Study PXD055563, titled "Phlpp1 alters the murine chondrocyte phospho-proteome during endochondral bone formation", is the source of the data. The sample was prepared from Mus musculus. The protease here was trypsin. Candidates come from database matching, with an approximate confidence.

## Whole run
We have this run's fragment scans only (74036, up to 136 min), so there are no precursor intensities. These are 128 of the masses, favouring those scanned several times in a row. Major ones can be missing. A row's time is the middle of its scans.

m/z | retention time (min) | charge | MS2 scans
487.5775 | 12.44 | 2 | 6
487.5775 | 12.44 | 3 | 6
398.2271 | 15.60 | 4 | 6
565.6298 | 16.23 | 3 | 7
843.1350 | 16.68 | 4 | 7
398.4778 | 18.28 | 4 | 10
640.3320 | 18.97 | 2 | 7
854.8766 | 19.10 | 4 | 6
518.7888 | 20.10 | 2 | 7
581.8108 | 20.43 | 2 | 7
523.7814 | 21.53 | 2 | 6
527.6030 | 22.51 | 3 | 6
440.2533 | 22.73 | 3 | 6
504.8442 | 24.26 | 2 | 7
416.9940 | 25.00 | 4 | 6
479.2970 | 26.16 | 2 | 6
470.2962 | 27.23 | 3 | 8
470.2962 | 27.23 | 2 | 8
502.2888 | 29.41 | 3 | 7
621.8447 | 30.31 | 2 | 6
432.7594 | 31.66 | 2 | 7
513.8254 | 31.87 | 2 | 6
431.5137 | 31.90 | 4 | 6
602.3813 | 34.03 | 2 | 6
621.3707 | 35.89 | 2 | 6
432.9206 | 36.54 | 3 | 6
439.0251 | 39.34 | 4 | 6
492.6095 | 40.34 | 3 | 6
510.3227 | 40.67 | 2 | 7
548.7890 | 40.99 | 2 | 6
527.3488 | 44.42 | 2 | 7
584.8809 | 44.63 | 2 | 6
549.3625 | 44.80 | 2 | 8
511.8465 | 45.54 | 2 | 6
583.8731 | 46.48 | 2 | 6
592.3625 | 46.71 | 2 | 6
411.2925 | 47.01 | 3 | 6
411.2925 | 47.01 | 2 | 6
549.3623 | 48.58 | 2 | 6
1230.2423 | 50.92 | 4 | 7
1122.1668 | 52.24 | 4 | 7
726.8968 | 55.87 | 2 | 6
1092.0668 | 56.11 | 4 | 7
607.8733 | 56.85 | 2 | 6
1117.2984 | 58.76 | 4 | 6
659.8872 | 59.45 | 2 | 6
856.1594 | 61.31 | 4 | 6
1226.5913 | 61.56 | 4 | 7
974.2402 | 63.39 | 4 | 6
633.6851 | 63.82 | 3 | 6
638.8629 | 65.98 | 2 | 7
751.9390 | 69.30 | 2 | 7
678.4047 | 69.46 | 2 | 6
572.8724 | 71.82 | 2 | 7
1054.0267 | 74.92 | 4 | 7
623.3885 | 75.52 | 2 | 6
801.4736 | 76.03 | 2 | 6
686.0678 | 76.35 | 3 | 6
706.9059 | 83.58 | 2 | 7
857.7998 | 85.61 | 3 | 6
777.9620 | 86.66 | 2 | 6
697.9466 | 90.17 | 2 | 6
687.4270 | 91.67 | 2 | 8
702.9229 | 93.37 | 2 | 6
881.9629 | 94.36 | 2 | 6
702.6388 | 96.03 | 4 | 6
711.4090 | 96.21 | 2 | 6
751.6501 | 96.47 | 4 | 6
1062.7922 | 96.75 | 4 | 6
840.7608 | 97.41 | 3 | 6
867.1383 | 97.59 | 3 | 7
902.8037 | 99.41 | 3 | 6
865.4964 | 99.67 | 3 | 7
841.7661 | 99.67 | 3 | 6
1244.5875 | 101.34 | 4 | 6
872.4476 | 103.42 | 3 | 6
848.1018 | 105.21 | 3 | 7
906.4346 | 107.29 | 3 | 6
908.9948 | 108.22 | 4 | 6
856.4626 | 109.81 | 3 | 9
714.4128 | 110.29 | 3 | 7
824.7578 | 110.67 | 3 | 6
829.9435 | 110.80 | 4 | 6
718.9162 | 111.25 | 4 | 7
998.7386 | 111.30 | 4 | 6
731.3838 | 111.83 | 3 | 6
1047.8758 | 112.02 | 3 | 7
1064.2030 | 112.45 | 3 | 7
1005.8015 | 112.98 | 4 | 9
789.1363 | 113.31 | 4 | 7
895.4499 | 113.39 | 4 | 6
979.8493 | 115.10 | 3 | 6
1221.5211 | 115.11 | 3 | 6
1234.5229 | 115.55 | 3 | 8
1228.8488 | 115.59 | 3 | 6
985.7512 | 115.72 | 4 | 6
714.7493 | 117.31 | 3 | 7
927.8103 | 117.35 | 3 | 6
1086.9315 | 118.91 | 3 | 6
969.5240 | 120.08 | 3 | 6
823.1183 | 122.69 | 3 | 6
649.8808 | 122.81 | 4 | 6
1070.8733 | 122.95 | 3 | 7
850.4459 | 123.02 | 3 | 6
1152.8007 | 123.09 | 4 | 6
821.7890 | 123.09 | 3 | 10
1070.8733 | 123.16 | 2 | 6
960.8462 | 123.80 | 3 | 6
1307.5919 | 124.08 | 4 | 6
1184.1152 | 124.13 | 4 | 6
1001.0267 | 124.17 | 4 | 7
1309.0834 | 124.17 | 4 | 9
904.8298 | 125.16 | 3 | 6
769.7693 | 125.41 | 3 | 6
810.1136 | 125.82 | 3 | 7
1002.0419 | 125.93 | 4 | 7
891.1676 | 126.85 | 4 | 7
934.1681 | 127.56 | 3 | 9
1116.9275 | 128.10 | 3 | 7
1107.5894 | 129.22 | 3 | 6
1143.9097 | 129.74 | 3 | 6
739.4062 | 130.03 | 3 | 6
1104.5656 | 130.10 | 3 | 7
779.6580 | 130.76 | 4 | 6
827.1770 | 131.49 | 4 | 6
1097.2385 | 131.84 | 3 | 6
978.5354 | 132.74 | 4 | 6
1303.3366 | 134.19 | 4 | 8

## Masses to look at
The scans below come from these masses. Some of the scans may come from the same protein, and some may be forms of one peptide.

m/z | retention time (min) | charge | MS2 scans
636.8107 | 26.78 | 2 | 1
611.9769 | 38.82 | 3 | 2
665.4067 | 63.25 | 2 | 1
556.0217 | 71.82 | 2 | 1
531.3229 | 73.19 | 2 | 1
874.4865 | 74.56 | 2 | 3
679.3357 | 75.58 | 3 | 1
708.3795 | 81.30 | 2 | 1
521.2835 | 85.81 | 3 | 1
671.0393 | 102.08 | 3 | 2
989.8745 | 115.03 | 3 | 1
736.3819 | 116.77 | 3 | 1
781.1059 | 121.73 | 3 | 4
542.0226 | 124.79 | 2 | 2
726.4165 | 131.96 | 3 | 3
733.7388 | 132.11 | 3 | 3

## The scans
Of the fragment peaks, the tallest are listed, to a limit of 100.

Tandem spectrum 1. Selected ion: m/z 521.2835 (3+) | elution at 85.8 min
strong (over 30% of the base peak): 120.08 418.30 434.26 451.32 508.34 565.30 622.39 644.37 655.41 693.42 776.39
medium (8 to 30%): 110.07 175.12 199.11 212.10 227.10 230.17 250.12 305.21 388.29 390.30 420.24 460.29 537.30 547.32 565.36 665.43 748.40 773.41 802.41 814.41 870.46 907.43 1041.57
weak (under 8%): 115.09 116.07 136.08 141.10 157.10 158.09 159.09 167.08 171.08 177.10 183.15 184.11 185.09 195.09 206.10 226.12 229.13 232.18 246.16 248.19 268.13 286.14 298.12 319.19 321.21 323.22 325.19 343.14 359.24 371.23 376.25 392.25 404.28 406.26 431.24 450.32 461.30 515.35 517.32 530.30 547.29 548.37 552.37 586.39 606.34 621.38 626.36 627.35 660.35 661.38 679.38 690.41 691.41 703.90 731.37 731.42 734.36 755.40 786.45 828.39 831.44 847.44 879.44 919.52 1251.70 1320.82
Annotated peaks:
y(1): 451.32
y(2): 508.34
y(3): 655.41
y(4): 786.45
b(1): 434.26
b(2): 565.30
b(4): 776.39
b(5): 907.43
b(2)-H2O: 547.29
a(1): 406.26
a(2): 537.30
a(4): 748.40
a(5): 879.44
internal MPN: 343.14
immonium F: 120.08
cleaved tag: 305.21
Putative IDs:
  [TMTpro]-EMPNMFGK[TMTpro] (confidence 0.99)
Protein: EH domain-containing protein 4 (Ehd4, Q9EQP2)
Probable second peptide in the scan: [TMTpro]-LFGAPEPSTIAR, charge 3, m/z 521.63; its peaks: y(1) 175.12, y(2) 246.16, y(3) 359.24, y(4) 460.29, y(5) 547.32, b(2) 565.36, b(3) 622.39, y(6) 644.37, b(4) 693.42, y(7) 773.41, y(8) 870.46, b(6) 919.52

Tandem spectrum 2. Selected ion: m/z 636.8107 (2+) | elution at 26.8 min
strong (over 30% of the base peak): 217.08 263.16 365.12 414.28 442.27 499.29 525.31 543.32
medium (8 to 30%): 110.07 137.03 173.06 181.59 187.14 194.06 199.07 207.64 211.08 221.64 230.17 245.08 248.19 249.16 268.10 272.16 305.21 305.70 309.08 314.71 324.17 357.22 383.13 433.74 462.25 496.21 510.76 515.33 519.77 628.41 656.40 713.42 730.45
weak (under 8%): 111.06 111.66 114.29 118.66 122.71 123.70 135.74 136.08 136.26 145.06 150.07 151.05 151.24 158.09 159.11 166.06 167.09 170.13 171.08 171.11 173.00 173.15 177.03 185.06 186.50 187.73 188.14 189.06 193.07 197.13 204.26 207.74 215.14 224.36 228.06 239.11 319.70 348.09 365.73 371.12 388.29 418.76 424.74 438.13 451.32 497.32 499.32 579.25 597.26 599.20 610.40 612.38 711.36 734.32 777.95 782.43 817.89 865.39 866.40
Annotated peaks:
b(1): 442.27
b(2): 543.32
b(3): 656.40
b(4): 713.42
b(4)++: 357.22
b(5)++: 433.74
b(6)++: 462.25
b(7)++: 519.77
y(2)-H2O: 217.08
y(6)-H2O: 599.20
b(2)-H2O: 525.31
b(5)-H2O++: 424.74
b(7)-H2O++: 510.76
a(1): 414.28
a(2): 515.33
a(3): 628.41
internal GH[Oxidation]G: 268.10
internal LGH[Oxidation]: 324.17
internal GH[Oxidation]GD: 383.13
immonium H: 110.07
cleaved tag: 305.21
Putative IDs:
  [TMTpro]-HTLGH[Oxidation]GDES (confidence 0.90)
Protein: Ferritin heavy chain (Fth1, P09528)

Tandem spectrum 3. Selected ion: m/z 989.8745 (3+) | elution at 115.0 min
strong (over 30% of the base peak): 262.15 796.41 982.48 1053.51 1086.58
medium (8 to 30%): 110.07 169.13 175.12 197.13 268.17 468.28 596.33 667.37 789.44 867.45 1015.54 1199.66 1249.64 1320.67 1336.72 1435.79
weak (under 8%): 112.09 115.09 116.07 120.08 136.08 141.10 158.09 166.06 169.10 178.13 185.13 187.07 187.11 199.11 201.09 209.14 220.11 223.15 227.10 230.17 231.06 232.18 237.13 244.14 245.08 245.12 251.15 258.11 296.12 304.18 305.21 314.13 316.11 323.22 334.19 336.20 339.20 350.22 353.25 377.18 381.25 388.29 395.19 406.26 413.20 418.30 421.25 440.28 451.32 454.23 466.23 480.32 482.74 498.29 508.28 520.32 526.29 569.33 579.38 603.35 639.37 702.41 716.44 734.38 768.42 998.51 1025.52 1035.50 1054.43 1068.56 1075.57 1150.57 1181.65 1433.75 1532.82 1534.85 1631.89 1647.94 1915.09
Annotated peaks:
y(1): 175.12
y(2): 262.15
y(3): 377.18
y(5): 603.35
y(6): 702.41
y(7): 789.44
y(9): 1015.54
y(9)++: 508.28
y(10): 1086.58
y(11): 1199.66
y(12): 1336.72
y(13): 1435.79
y(14): 1534.85
y(15): 1647.94
y(18): 1915.09
b(1): 468.28
b(2): 596.33
b(3): 667.37
b(4): 796.41
b(5): 867.45
b(6): 982.48
b(7): 1053.51
b(8): 1150.57
b(9): 1249.64
b(10): 1320.67
b(11): 1433.75
b(12): 1532.82
b(13): 1631.89
y(1)-NH3: 158.09
y(2)-H2O: 244.14
y(2)-NH3: 245.12
y(9)-NH3: 998.51
y(10)-H2O: 1068.56
y(11)-H2O: 1181.65
b(7)-H2O: 1035.50
a(1): 440.28
a(3): 639.37
a(4): 768.42
a(7): 1025.52
internal AP-CO: 141.10
internal AP: 169.10
internal PV-CO: 169.13
internal AL: 185.13
internal AD: 187.07
internal SV: 187.11
internal PV: 197.13
internal PE-CO: 199.11
internal AE: 201.09
internal VH-CO: 209.14
internal HI-CO: 223.15
internal PE: 227.10
internal VH: 237.13
internal HI: 251.15
internal ADA: 258.11
internal APV: 268.17
internal PES-H2O: 296.12
internal PES: 314.13
internal EAD: 316.11
internal VVH: 336.20
internal APVA: 339.20
internal VHI: 350.22
internal PVAL: 381.25
internal PESV: 413.20
internal VHIA: 421.25
internal PVALV: 480.32
internal PESVL: 526.29
internal PVALVV: 579.38
immonium H: 110.07
immonium R-NH3: 112.09
immonium Y: 136.08
cleaved tag: 305.21
Putative IDs:
  [TMTpro]-YQAEADAPVALVVHIAPESVLIDSR (confidence 0.99)
Protein: Zinc phosphodiesterase ELAC protein 2 (Elac2, Q80Y81)

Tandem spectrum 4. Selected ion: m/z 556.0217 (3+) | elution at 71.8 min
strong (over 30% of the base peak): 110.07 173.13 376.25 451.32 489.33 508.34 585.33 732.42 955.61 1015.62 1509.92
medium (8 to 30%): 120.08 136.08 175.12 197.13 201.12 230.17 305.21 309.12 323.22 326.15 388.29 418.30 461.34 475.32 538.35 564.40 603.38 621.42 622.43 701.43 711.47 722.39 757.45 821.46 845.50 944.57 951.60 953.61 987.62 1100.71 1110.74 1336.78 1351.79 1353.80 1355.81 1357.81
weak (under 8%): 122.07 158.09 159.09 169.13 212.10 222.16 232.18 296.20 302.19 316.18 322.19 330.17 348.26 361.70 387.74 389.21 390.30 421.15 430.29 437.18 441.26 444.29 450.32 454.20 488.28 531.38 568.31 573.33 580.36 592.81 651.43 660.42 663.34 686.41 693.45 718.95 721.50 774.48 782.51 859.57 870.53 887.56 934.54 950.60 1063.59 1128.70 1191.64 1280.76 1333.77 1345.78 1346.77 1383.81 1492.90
Annotated peaks:
y(1): 451.32
y(2): 538.35
y(3): 651.43
y(8)++: 603.38
b(4): 774.48
b(4)++: 387.74
b(5): 887.56
b(5)++: 444.29
b(6): 1015.62
b(7): 1128.70
b(2)-NH3: 573.33
b(3)-NH3: 686.41
b(4)-NH3: 757.45
b(5)-NH3: 870.53
a(5): 859.57
a(6): 987.62
a(7): 1100.71
cleaved tag: 305.21
Putative IDs:
  [TMTpro]-RELAIQISK[TMTpro] (confidence 0.90)
Protein: Integrin alpha-1 (Itga1, Q3V3R4)

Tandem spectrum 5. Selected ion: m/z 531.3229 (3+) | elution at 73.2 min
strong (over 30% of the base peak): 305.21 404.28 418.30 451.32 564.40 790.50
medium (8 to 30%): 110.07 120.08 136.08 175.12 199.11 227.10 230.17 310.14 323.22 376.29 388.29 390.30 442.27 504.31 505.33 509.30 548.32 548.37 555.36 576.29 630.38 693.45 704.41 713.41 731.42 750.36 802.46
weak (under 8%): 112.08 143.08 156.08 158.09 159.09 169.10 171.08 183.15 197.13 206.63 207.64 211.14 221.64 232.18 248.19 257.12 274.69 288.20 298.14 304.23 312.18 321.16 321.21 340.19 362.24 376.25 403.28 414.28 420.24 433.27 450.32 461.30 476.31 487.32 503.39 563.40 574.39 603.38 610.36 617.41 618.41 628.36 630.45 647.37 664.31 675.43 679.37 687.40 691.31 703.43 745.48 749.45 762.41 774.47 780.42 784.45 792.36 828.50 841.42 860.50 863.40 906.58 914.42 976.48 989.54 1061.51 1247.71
Annotated peaks:
y(1): 451.32
y(2): 564.40
y(3): 693.45
y(4): 790.50
b(1): 404.28
b(3): 630.38
b(4): 731.42
b(5): 802.46
y(3)-H2O: 675.43
b(4)-H2O: 713.41
b(5)-H2O: 784.45
a(1): 376.29
a(4): 703.43
a(5): 774.47
internal APE: 298.14
internal PEL: 340.19
cleaved tag: 305.21
Putative IDs:
  [TMTpro]-VPETAPELK[TMTpro] (confidence 0.99)
Protein: E3 ubiquitin-protein ligase UBR3 (Ubr3, Q5U430)
Probable second peptide in the scan: [TMTpro]-LSIIATDHTYR, charge 3, m/z 531.97; its peaks: y(1) 175.12, b(2) 505.33, y(4) 576.29, b(3) 618.41, y(5) 691.31, y(6) 792.36, y(7) 863.40, y(8) 976.48

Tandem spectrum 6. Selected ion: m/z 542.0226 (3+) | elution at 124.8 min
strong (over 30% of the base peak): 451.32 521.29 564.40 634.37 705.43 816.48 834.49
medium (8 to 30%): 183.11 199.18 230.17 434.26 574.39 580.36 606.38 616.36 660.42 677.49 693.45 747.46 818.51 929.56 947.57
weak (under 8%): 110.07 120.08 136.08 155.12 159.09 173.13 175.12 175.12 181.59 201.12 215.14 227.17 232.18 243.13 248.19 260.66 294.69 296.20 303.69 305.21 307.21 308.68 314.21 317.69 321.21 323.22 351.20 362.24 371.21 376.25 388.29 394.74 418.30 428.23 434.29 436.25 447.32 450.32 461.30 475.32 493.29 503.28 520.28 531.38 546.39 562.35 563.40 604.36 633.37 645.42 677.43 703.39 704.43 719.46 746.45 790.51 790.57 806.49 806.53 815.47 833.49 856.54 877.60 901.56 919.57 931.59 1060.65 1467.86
Annotated peaks:
y(1): 451.32
y(2): 564.40
y(3): 677.49
y(4): 790.57
y(5): 877.60
b(1): 434.26
b(2): 521.29
b(3): 634.37
b(4): 747.46
b(5): 834.49
b(6): 947.57
b(7): 1060.65
y(1)-NH3: 434.29
y(2)-H2O: 546.39
b(2)-H2O: 503.28
b(3)-H2O: 616.36
b(5)-H2O: 816.48
b(6)-H2O: 929.56
a(2): 493.29
a(3): 606.38
a(4): 719.46
a(5): 806.49
a(6): 919.57
internal SI-CO: 173.13
internal SI-H2O: 183.11
internal IL-CO: 199.18
internal SI: 201.12
internal IL: 227.17
internal SIL-H2O: 296.20
internal SIL: 314.21
cleaved tag: 305.21
Putative IDs:
  [TMTpro]-ESILSLLIK[TMTpro] (confidence 0.99)
Protein: E3 ubiquitin-protein ligase UBR3 (Ubr3, Q5U430)
Probable second peptide in the scan: [TMTpro]-GLVMLILEK[TMTpro], charge 3, m/z 542.02; its peaks: b(2) 475.32, b(3) 574.39, y(2) 580.36, y(3) 693.45, b(4) 705.43, y(4) 806.53, b(5) 818.51, b(6) 931.59

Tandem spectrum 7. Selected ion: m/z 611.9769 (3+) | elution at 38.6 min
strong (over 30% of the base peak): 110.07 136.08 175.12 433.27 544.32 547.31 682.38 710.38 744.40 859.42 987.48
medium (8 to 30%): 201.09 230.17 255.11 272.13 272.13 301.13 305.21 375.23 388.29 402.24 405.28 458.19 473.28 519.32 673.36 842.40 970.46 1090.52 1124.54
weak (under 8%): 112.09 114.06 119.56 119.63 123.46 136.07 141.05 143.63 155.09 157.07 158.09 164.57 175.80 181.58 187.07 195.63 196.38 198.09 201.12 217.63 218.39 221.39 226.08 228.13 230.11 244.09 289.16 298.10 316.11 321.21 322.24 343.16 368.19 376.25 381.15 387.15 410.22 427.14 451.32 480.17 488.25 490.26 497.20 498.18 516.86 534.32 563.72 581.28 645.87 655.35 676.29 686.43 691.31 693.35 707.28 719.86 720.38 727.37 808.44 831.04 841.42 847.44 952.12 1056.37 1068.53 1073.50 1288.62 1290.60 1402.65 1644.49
Annotated peaks:
y(1): 175.12
y(2): 289.16
y(3): 402.24
y(4): 473.28
y(5): 544.32
y(6): 673.36
y(7): 744.40
y(8): 859.42
y(9): 987.48
y(10): 1124.54
b(1): 433.27
b(2): 547.31
b(3): 710.38
b(4): 847.44
b(5)++: 488.25
b(6): 1090.52
b(7)++: 581.28
b(8): 1290.60
y(1)-NH3: 158.09
y(2)-NH3: 272.13
y(6)-H2O: 655.35
y(7)-NH3: 727.37
y(8)-H2O: 841.42
y(8)-NH3: 842.40
y(9)-NH3: 970.46
b(3)-NH3: 693.35
b(6)-NH3: 1073.50
a(1): 405.28
a(2): 519.32
a(3): 682.38
internal DA: 187.07
internal AE: 201.09
internal IN: 228.13
internal QD: 244.09
internal DAE-H2O: 298.10
internal YH: 301.13
internal DAE: 316.11
internal AEAA: 343.16
internal HQD: 381.15
internal DAEA: 387.15
immonium H: 110.07
immonium R-NH3: 112.09
immonium Y: 136.08
cleaved tag: 305.21
Putative IDs:
  [TMTpro]-QNYHQDAEAAINR (confidence 0.99)
Protein: Ferritin heavy chain (Fth1, P09528)

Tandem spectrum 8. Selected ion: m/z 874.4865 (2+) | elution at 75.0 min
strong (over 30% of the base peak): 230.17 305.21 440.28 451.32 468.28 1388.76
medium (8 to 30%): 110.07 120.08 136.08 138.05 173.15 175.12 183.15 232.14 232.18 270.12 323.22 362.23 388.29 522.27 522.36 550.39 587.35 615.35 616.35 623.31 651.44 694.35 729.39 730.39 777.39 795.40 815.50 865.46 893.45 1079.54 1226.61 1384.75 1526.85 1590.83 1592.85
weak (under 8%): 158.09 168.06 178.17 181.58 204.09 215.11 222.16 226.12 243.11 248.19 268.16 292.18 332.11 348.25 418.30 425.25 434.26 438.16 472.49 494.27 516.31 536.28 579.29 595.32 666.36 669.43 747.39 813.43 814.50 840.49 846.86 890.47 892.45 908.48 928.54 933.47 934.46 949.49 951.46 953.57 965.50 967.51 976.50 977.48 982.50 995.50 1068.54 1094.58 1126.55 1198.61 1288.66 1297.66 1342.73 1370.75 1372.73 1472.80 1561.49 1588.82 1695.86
Annotated peaks:
y(1): 451.32
y(2): 522.36
y(3): 669.43
y(5): 840.49
y(6): 953.57
b(1): 362.23
b(2): 522.27
b(3): 623.31
b(4): 694.35
b(5): 795.40
b(6): 908.48
b(7): 965.50
b(8): 1079.54
b(9): 1226.61
b(10): 1297.66
b(5)-H2O: 777.39
b(6)-H2O: 890.47
a(2): 494.27
a(3): 595.32
a(4): 666.36
immonium F: 120.08
cleaved tag: 305.21
Putative IDs:
  [TMTpro]-GC[Carbamidomethyl]TATLGNFAK[TMTpro] (confidence 0.99)
Protein: Small ribosomal subunit protein uS5 (Rps2, P25444)

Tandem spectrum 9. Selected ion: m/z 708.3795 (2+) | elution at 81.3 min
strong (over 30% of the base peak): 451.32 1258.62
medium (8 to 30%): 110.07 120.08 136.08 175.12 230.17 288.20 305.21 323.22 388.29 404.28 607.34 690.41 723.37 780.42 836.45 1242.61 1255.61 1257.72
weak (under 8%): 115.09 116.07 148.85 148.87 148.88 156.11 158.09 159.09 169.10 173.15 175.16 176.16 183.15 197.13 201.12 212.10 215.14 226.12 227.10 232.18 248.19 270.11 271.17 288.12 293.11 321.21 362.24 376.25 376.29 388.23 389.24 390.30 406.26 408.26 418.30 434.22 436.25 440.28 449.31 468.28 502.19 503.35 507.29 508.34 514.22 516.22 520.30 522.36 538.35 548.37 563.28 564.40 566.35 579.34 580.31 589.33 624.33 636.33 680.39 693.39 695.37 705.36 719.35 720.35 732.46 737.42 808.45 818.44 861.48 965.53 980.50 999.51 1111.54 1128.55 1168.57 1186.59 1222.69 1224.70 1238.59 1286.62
Annotated peaks:
y(1): 175.12
y(2): 288.20
y(4): 580.31
y(5): 693.39
y(6): 780.42
y(8): 980.50
b(1): 436.25
b(2): 507.29
b(3): 636.33
b(4): 723.37
b(5): 836.45
b(6): 999.51
b(7): 1128.55
y(1)-NH3: 158.09
y(2)-NH3: 271.17
y(4)-NH3: 563.28
b(4)-H2O: 705.36
b(5)-H2O: 818.44
a(1): 408.26
a(4): 695.37
a(5): 808.45
internal AES-H2O: 270.11
internal AES: 288.12
immonium Y: 136.08
cleaved tag: 305.21
Putative IDs:
  [TMTpro]-MAESLYEIR (confidence 0.99)
Protein: Transmembrane 9 superfamily member 1 (Tm9sf1, Q9DBU0)

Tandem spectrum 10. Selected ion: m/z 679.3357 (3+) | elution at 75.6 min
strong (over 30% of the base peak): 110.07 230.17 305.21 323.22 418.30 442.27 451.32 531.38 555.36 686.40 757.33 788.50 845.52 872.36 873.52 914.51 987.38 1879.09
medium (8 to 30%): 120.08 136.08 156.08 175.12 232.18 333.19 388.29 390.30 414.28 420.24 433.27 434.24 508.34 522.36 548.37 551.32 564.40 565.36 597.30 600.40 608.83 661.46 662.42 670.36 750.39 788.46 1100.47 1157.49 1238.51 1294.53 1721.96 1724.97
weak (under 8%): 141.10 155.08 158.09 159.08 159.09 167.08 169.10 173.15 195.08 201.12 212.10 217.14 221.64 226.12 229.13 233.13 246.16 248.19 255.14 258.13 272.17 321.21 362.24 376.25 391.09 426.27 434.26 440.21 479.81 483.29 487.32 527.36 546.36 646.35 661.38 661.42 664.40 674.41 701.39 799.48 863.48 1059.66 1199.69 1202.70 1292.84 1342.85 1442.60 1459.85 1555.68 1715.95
Annotated peaks:
y(1): 175.12
y(2): 246.16
y(3): 333.19
y(4): 434.24
y(5): 597.30
y(6): 757.33
b(1): 418.30
b(2): 531.38
b(3): 662.42
y(1)-NH3: 158.09
y(2)-NH3: 229.13
b(6)-CH4SO: 873.52
a(1): 390.30
immonium Y: 136.08
cleaved tag: 305.21
Putative IDs:
  [TMTpro]-LLMM[Oxidation]AGIDNC[Carbamidomethyl]YTSAR (confidence 0.95)
  [TMTpro]-LLMM[Oxidation]AGINDC[Carbamidomethyl]YTSAR (confidence 0.05)
Two adjacent residues could be the other way round.
Protein: a variant or close relative of Small ribosomal subunit protein uS5 (Rps2, P25444)

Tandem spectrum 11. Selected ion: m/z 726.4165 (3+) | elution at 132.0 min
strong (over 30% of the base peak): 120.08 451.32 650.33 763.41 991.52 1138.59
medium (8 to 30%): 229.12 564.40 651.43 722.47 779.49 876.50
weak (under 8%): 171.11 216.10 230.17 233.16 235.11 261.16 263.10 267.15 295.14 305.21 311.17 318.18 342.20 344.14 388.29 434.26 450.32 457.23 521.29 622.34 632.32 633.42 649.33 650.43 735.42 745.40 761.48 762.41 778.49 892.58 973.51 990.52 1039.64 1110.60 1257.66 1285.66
Annotated peaks:
y(1): 451.32
y(2): 564.40
y(3): 651.43
y(4): 722.47
y(5): 779.49
y(6): 892.58
y(7): 1039.64
b(1): 434.26
b(2): 521.29
b(3): 650.33
b(4): 763.41
b(5): 876.50
b(6): 991.52
b(7): 1138.59
b(8): 1285.66
y(3)-H2O: 633.42
y(5)-H2O: 761.48
b(3)-H2O: 632.32
b(4)-H2O: 745.40
b(6)-H2O: 973.51
a(3): 622.34
a(4): 735.42
a(7): 1110.60
a(8): 1257.66
internal LG: 171.11
internal GAS: 216.10
internal ID: 229.12
internal FL-CO: 233.16
internal DF-CO: 235.11
internal FL: 261.16
internal DF: 263.10
internal FF-CO: 267.15
internal FF: 295.14
internal FLG: 318.18
internal IID: 342.20
immonium F: 120.08
cleaved tag: 305.21
Putative IDs:
  [TMTpro]-ESEIIDFFLGASLK[TMTpro] (confidence 0.99)
Protein: Small ribosomal subunit protein uS5 (Rps2, P25444)

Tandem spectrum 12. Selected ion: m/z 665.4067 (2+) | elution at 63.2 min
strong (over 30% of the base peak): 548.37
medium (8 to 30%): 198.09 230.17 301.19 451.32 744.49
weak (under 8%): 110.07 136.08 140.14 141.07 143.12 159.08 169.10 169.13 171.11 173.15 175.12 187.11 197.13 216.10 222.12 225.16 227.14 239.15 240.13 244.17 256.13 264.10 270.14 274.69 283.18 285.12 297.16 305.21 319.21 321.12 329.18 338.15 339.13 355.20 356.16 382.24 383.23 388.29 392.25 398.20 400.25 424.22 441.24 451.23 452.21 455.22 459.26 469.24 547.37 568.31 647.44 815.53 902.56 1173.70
Annotated peaks:
y(1): 451.32
y(2): 548.37
y(3): 647.44
y(4): 744.49
y(5): 815.53
y(6): 902.56
b(2): 159.08
b(3): 216.10
b(4): 329.18
b(2)-H2O: 141.07
b(3)-H2O: 198.09
b(7)-H2O: 568.31
a(4): 301.19
internal GI-CO: 143.12
internal AP: 169.10
internal PV-CO: 169.13
internal GI: 171.11
internal VS: 187.11
internal PV: 197.13
internal SAP: 256.13
internal VSAP: 355.20
cleaved tag: 305.21
Putative IDs:
  GTGIVSAPVPK[TMTpro] (confidence 0.99)
Protein: Small ribosomal subunit protein uS5 (Rps2, P25444)

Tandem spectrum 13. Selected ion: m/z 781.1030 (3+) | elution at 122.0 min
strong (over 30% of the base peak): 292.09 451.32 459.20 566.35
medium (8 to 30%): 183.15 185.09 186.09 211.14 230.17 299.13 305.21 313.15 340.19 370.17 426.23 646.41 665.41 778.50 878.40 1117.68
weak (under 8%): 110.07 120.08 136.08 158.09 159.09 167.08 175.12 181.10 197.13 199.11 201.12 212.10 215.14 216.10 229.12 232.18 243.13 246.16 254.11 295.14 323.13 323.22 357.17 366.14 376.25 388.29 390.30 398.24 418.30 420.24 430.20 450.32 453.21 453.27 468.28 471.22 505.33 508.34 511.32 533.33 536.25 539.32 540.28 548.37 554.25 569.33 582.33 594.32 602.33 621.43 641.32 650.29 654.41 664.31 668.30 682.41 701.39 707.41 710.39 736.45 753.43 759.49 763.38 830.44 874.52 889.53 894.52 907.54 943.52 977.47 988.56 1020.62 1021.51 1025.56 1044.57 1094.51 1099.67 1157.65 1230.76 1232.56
Annotated peaks:
y(1): 451.32
y(2): 566.35
y(3): 665.41
y(4): 778.50
y(5): 907.54
y(6): 1020.62
y(7): 1117.68
y(8): 1230.76
y(10)++: 736.45
b(2): 185.09
b(3): 299.13
b(4): 370.17
b(5): 471.22
y(5)-H2O: 889.53
y(7)-H2O: 1099.67
b(2)-H2O: 167.08
b(5)-H2O: 453.21
b(6)-H2O: 554.25
b(7)-H2O: 668.30
b(11)-NH3: 1094.51
internal TNP-H2O: 295.14
internal TNP: 313.15
internal PLE: 340.19
internal PSQL: 426.23
internal LPLE: 453.27
internal PSQLL: 539.32
cleaved tag: 305.21
Putative IDs:
  [Acetyl]-AANATTNPSQLLPLELVDK[TMTpro] (confidence 0.99)
Protein: U6 snRNA-associated Sm-like protein LSm5 (Lsm5, P62322)

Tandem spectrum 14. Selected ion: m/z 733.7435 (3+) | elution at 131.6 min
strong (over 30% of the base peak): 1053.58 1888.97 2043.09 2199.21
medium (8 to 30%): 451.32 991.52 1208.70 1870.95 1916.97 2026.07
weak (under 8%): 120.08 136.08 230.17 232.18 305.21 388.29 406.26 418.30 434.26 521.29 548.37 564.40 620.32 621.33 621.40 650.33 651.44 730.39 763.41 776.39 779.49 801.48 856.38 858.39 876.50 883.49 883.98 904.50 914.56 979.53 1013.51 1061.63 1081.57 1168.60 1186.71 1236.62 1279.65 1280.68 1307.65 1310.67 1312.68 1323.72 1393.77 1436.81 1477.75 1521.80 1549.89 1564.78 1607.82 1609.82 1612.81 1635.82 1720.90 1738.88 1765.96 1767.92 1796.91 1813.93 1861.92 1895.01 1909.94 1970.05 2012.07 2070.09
Annotated peaks:
y(1): 451.32
y(2): 564.40
y(3): 651.44
y(5): 779.49
y(8): 1186.71
y(9): 1323.72
y(10): 1436.81
y(11): 1549.89
y(13): 1765.96
y(13)++: 883.49
b(1): 434.26
b(2): 521.29
b(3): 650.33
b(4): 763.41
b(5): 876.50
b(6): 1013.51
b(8): 1307.65
b(10): 1477.75
b(12): 1635.82
a(1): 406.26
a(8): 1279.65
a(12): 1607.82
precursor: 2199.21
immonium F: 120.08
cleaved tag: 305.21
y(13)++ M+1: 883.98
Putative IDs:
  [TMTpro]-ESEIIDFFLGASLK[TMTpro] with a sodium ion in place of a proton (+21.982 Da); the site is not settled (confidence 0.40)
Protein: Small ribosomal subunit protein uS5 (Rps2, P25444), if the peptide is right

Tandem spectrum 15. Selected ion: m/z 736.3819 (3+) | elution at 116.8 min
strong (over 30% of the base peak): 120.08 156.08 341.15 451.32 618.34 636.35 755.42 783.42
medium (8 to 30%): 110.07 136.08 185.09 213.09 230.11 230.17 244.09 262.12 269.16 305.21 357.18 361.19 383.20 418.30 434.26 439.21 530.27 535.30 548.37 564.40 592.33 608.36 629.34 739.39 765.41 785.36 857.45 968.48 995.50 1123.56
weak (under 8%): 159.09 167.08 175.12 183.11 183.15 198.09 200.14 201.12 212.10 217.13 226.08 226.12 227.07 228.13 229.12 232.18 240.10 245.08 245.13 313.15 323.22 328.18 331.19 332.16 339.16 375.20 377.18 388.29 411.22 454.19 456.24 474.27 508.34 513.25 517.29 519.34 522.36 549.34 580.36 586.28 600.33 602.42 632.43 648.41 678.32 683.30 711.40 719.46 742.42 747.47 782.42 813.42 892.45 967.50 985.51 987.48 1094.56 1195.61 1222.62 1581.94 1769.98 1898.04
Annotated peaks:
y(1): 156.08
y(2): 269.16
y(3): 383.20
y(4): 530.27
y(5): 629.34
y(6): 742.42
y(7): 857.45
y(8): 985.51
b(1): 434.26
b(2): 535.30
b(3): 636.35
b(4): 783.42
b(6): 995.50
b(7): 1123.56
b(8): 1222.62
y(4)-NH3: 513.25
y(8)-H2O: 967.50
y(8)-NH3: 968.48
y(10)-NH3: 1195.61
b(2)-H2O: 517.29
b(3)-H2O: 618.34
b(4)-H2O: 765.41
a(3): 608.36
a(4): 755.42
internal PD-CO: 185.09
internal QV-CO: 200.14
internal DL-CO: 201.12
internal PD: 213.09
internal FP-CO: 217.13
internal QV: 228.13
internal DL: 229.12
internal DQ: 244.09
internal FP: 245.13
internal FN: 262.12
internal DLV: 328.18
internal PDQ: 341.15
internal QDL: 357.18
internal VFN: 361.19
internal FNL: 375.20
internal VQDL: 456.24
internal LVFN: 474.27
internal PDQVQD: 683.30
immonium H: 110.07
immonium F: 120.08
cleaved tag: 305.21
Putative IDs:
  [TMTpro]-ETTFPDQVQDLVFNLH (confidence 0.99)
Protein: Dedicator of cytokinesis protein 7 (Dock7, Q8R1A4)

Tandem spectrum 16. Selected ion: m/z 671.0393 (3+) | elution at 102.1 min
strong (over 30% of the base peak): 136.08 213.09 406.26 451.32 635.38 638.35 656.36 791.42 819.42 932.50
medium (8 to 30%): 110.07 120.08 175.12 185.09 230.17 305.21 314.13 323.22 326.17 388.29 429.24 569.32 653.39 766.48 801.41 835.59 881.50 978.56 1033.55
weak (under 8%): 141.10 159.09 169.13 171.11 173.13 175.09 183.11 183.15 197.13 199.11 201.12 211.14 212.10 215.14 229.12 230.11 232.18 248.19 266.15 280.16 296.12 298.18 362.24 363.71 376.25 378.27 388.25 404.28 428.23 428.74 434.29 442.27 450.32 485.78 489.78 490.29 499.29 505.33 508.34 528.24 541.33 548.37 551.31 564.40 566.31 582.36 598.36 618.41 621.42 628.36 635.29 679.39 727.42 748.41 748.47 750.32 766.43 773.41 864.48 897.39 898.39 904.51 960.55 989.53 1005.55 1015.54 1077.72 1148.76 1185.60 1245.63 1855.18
Annotated peaks:
y(1): 451.32
y(2): 653.39
y(3): 766.48
y(4): 881.50
y(5): 978.56
y(5)++: 489.78
b(1): 406.26
b(2): 569.32
b(3): 656.36
b(4): 819.42
b(5): 932.50
b(6): 1033.55
b(8): 1245.63
y(1)-NH3: 434.29
y(2)-H2O: 635.38
y(3)-H2O: 748.47
y(4)-NH3: 864.48
y(5)-H2O: 960.55
b(2)-H2O: 551.31
b(3)-H2O: 638.35
b(4)-H2O: 801.41
b(6)-H2O: 1015.54
a(1): 378.27
a(2): 541.33
a(3): 628.36
a(4): 791.42
a(5): 904.51
a(6): 1005.55
internal TP-CO: 171.11
internal PD-CO: 185.09
internal LT-H2O: 197.13
internal TP: 199.11
internal DL-CO: 201.12
internal PD: 213.09
internal LT: 215.14
internal DL: 229.12
internal TPD-H2O: 296.12
internal TPD: 314.13
internal PDL: 326.17
internal PDLW[Oxidation]: 528.24
immonium Y: 136.08
immonium W: 159.09
cleaved tag: 305.21
y(5)++ M+1: 490.29
Putative IDs:
  [TMTpro]-TYSYLTPDLW[Oxidation]K[TMTpro] (confidence 0.90)
Protein: Small ribosomal subunit protein uS5 (Rps2, P25444)

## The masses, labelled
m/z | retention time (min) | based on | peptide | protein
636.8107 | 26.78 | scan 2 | [TMTpro]-HTLGH[Oxidation]GDES | Fth1
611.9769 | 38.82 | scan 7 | [TMTpro]-QNYHQDAEAAINR | Fth1
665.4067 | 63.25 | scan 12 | GTGIVSAPVPK[TMTpro] | Rps2
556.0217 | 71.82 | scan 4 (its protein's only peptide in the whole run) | [TMTpro]-RELAIQISK[TMTpro] | Itga1 (rests on one peptide)
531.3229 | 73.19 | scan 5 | [TMTpro]-VPETAPELK[TMTpro] | Ubr3
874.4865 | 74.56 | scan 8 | [TMTpro]-GC[Carbamidomethyl]TATLGNFAK[TMTpro] | Rps2
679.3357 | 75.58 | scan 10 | [TMTpro]-LLMM[Oxidation]AGIDNC[Carbamidomethyl]YTSAR | a variant or close relative of Rps2
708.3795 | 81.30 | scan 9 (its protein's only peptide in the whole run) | [TMTpro]-MAESLYEIR | Tm9sf1 (rests on one peptide)
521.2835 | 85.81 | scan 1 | [TMTpro]-EMPNMFGK[TMTpro] | Ehd4
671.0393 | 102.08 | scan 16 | [TMTpro]-TYSYLTPDLW[Oxidation]K[TMTpro] | Rps2
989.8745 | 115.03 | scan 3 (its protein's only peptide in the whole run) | [TMTpro]-YQAEADAPVALVVHIAPESVLIDSR | Elac2 (rests on one peptide)
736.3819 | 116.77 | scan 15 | [TMTpro]-ETTFPDQVQDLVFNLH | Dock7
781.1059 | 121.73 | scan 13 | [Acetyl]-AANATTNPSQLLPLELVDK[TMTpro] | Lsm5
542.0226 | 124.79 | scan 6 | [TMTpro]-ESILSLLIK[TMTpro] | Ubr3
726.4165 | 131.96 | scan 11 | [TMTpro]-ESEIIDFFLGASLK[TMTpro] | Rps2
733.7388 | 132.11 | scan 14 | [TMTpro]-ESEIIDFFLGASLK[TMTpro] + a sodium ion in place of a proton (+21.982 Da) (site open) (only a guess) | Rps2, if the peptide is right

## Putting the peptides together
- Scans 2 and 7: 2 peptides of Ferritin heavy chain (Fth1, P09528). These scans cover residues 11-23 and 174-182 of its 182 residues.
- Scans 5 and 6: 2 peptides of E3 ubiquitin-protein ligase UBR3 (Ubr3, Q5U430). These scans cover residues 1004-1012 and 1087-1095 of its 1889 residues.
- Scans 8, 10, 11, 12 and 16: 5 peptides of Small ribosomal subunit protein uS5 (Rps2, P25444) or of its close relatives. Scan 14 may belong here too.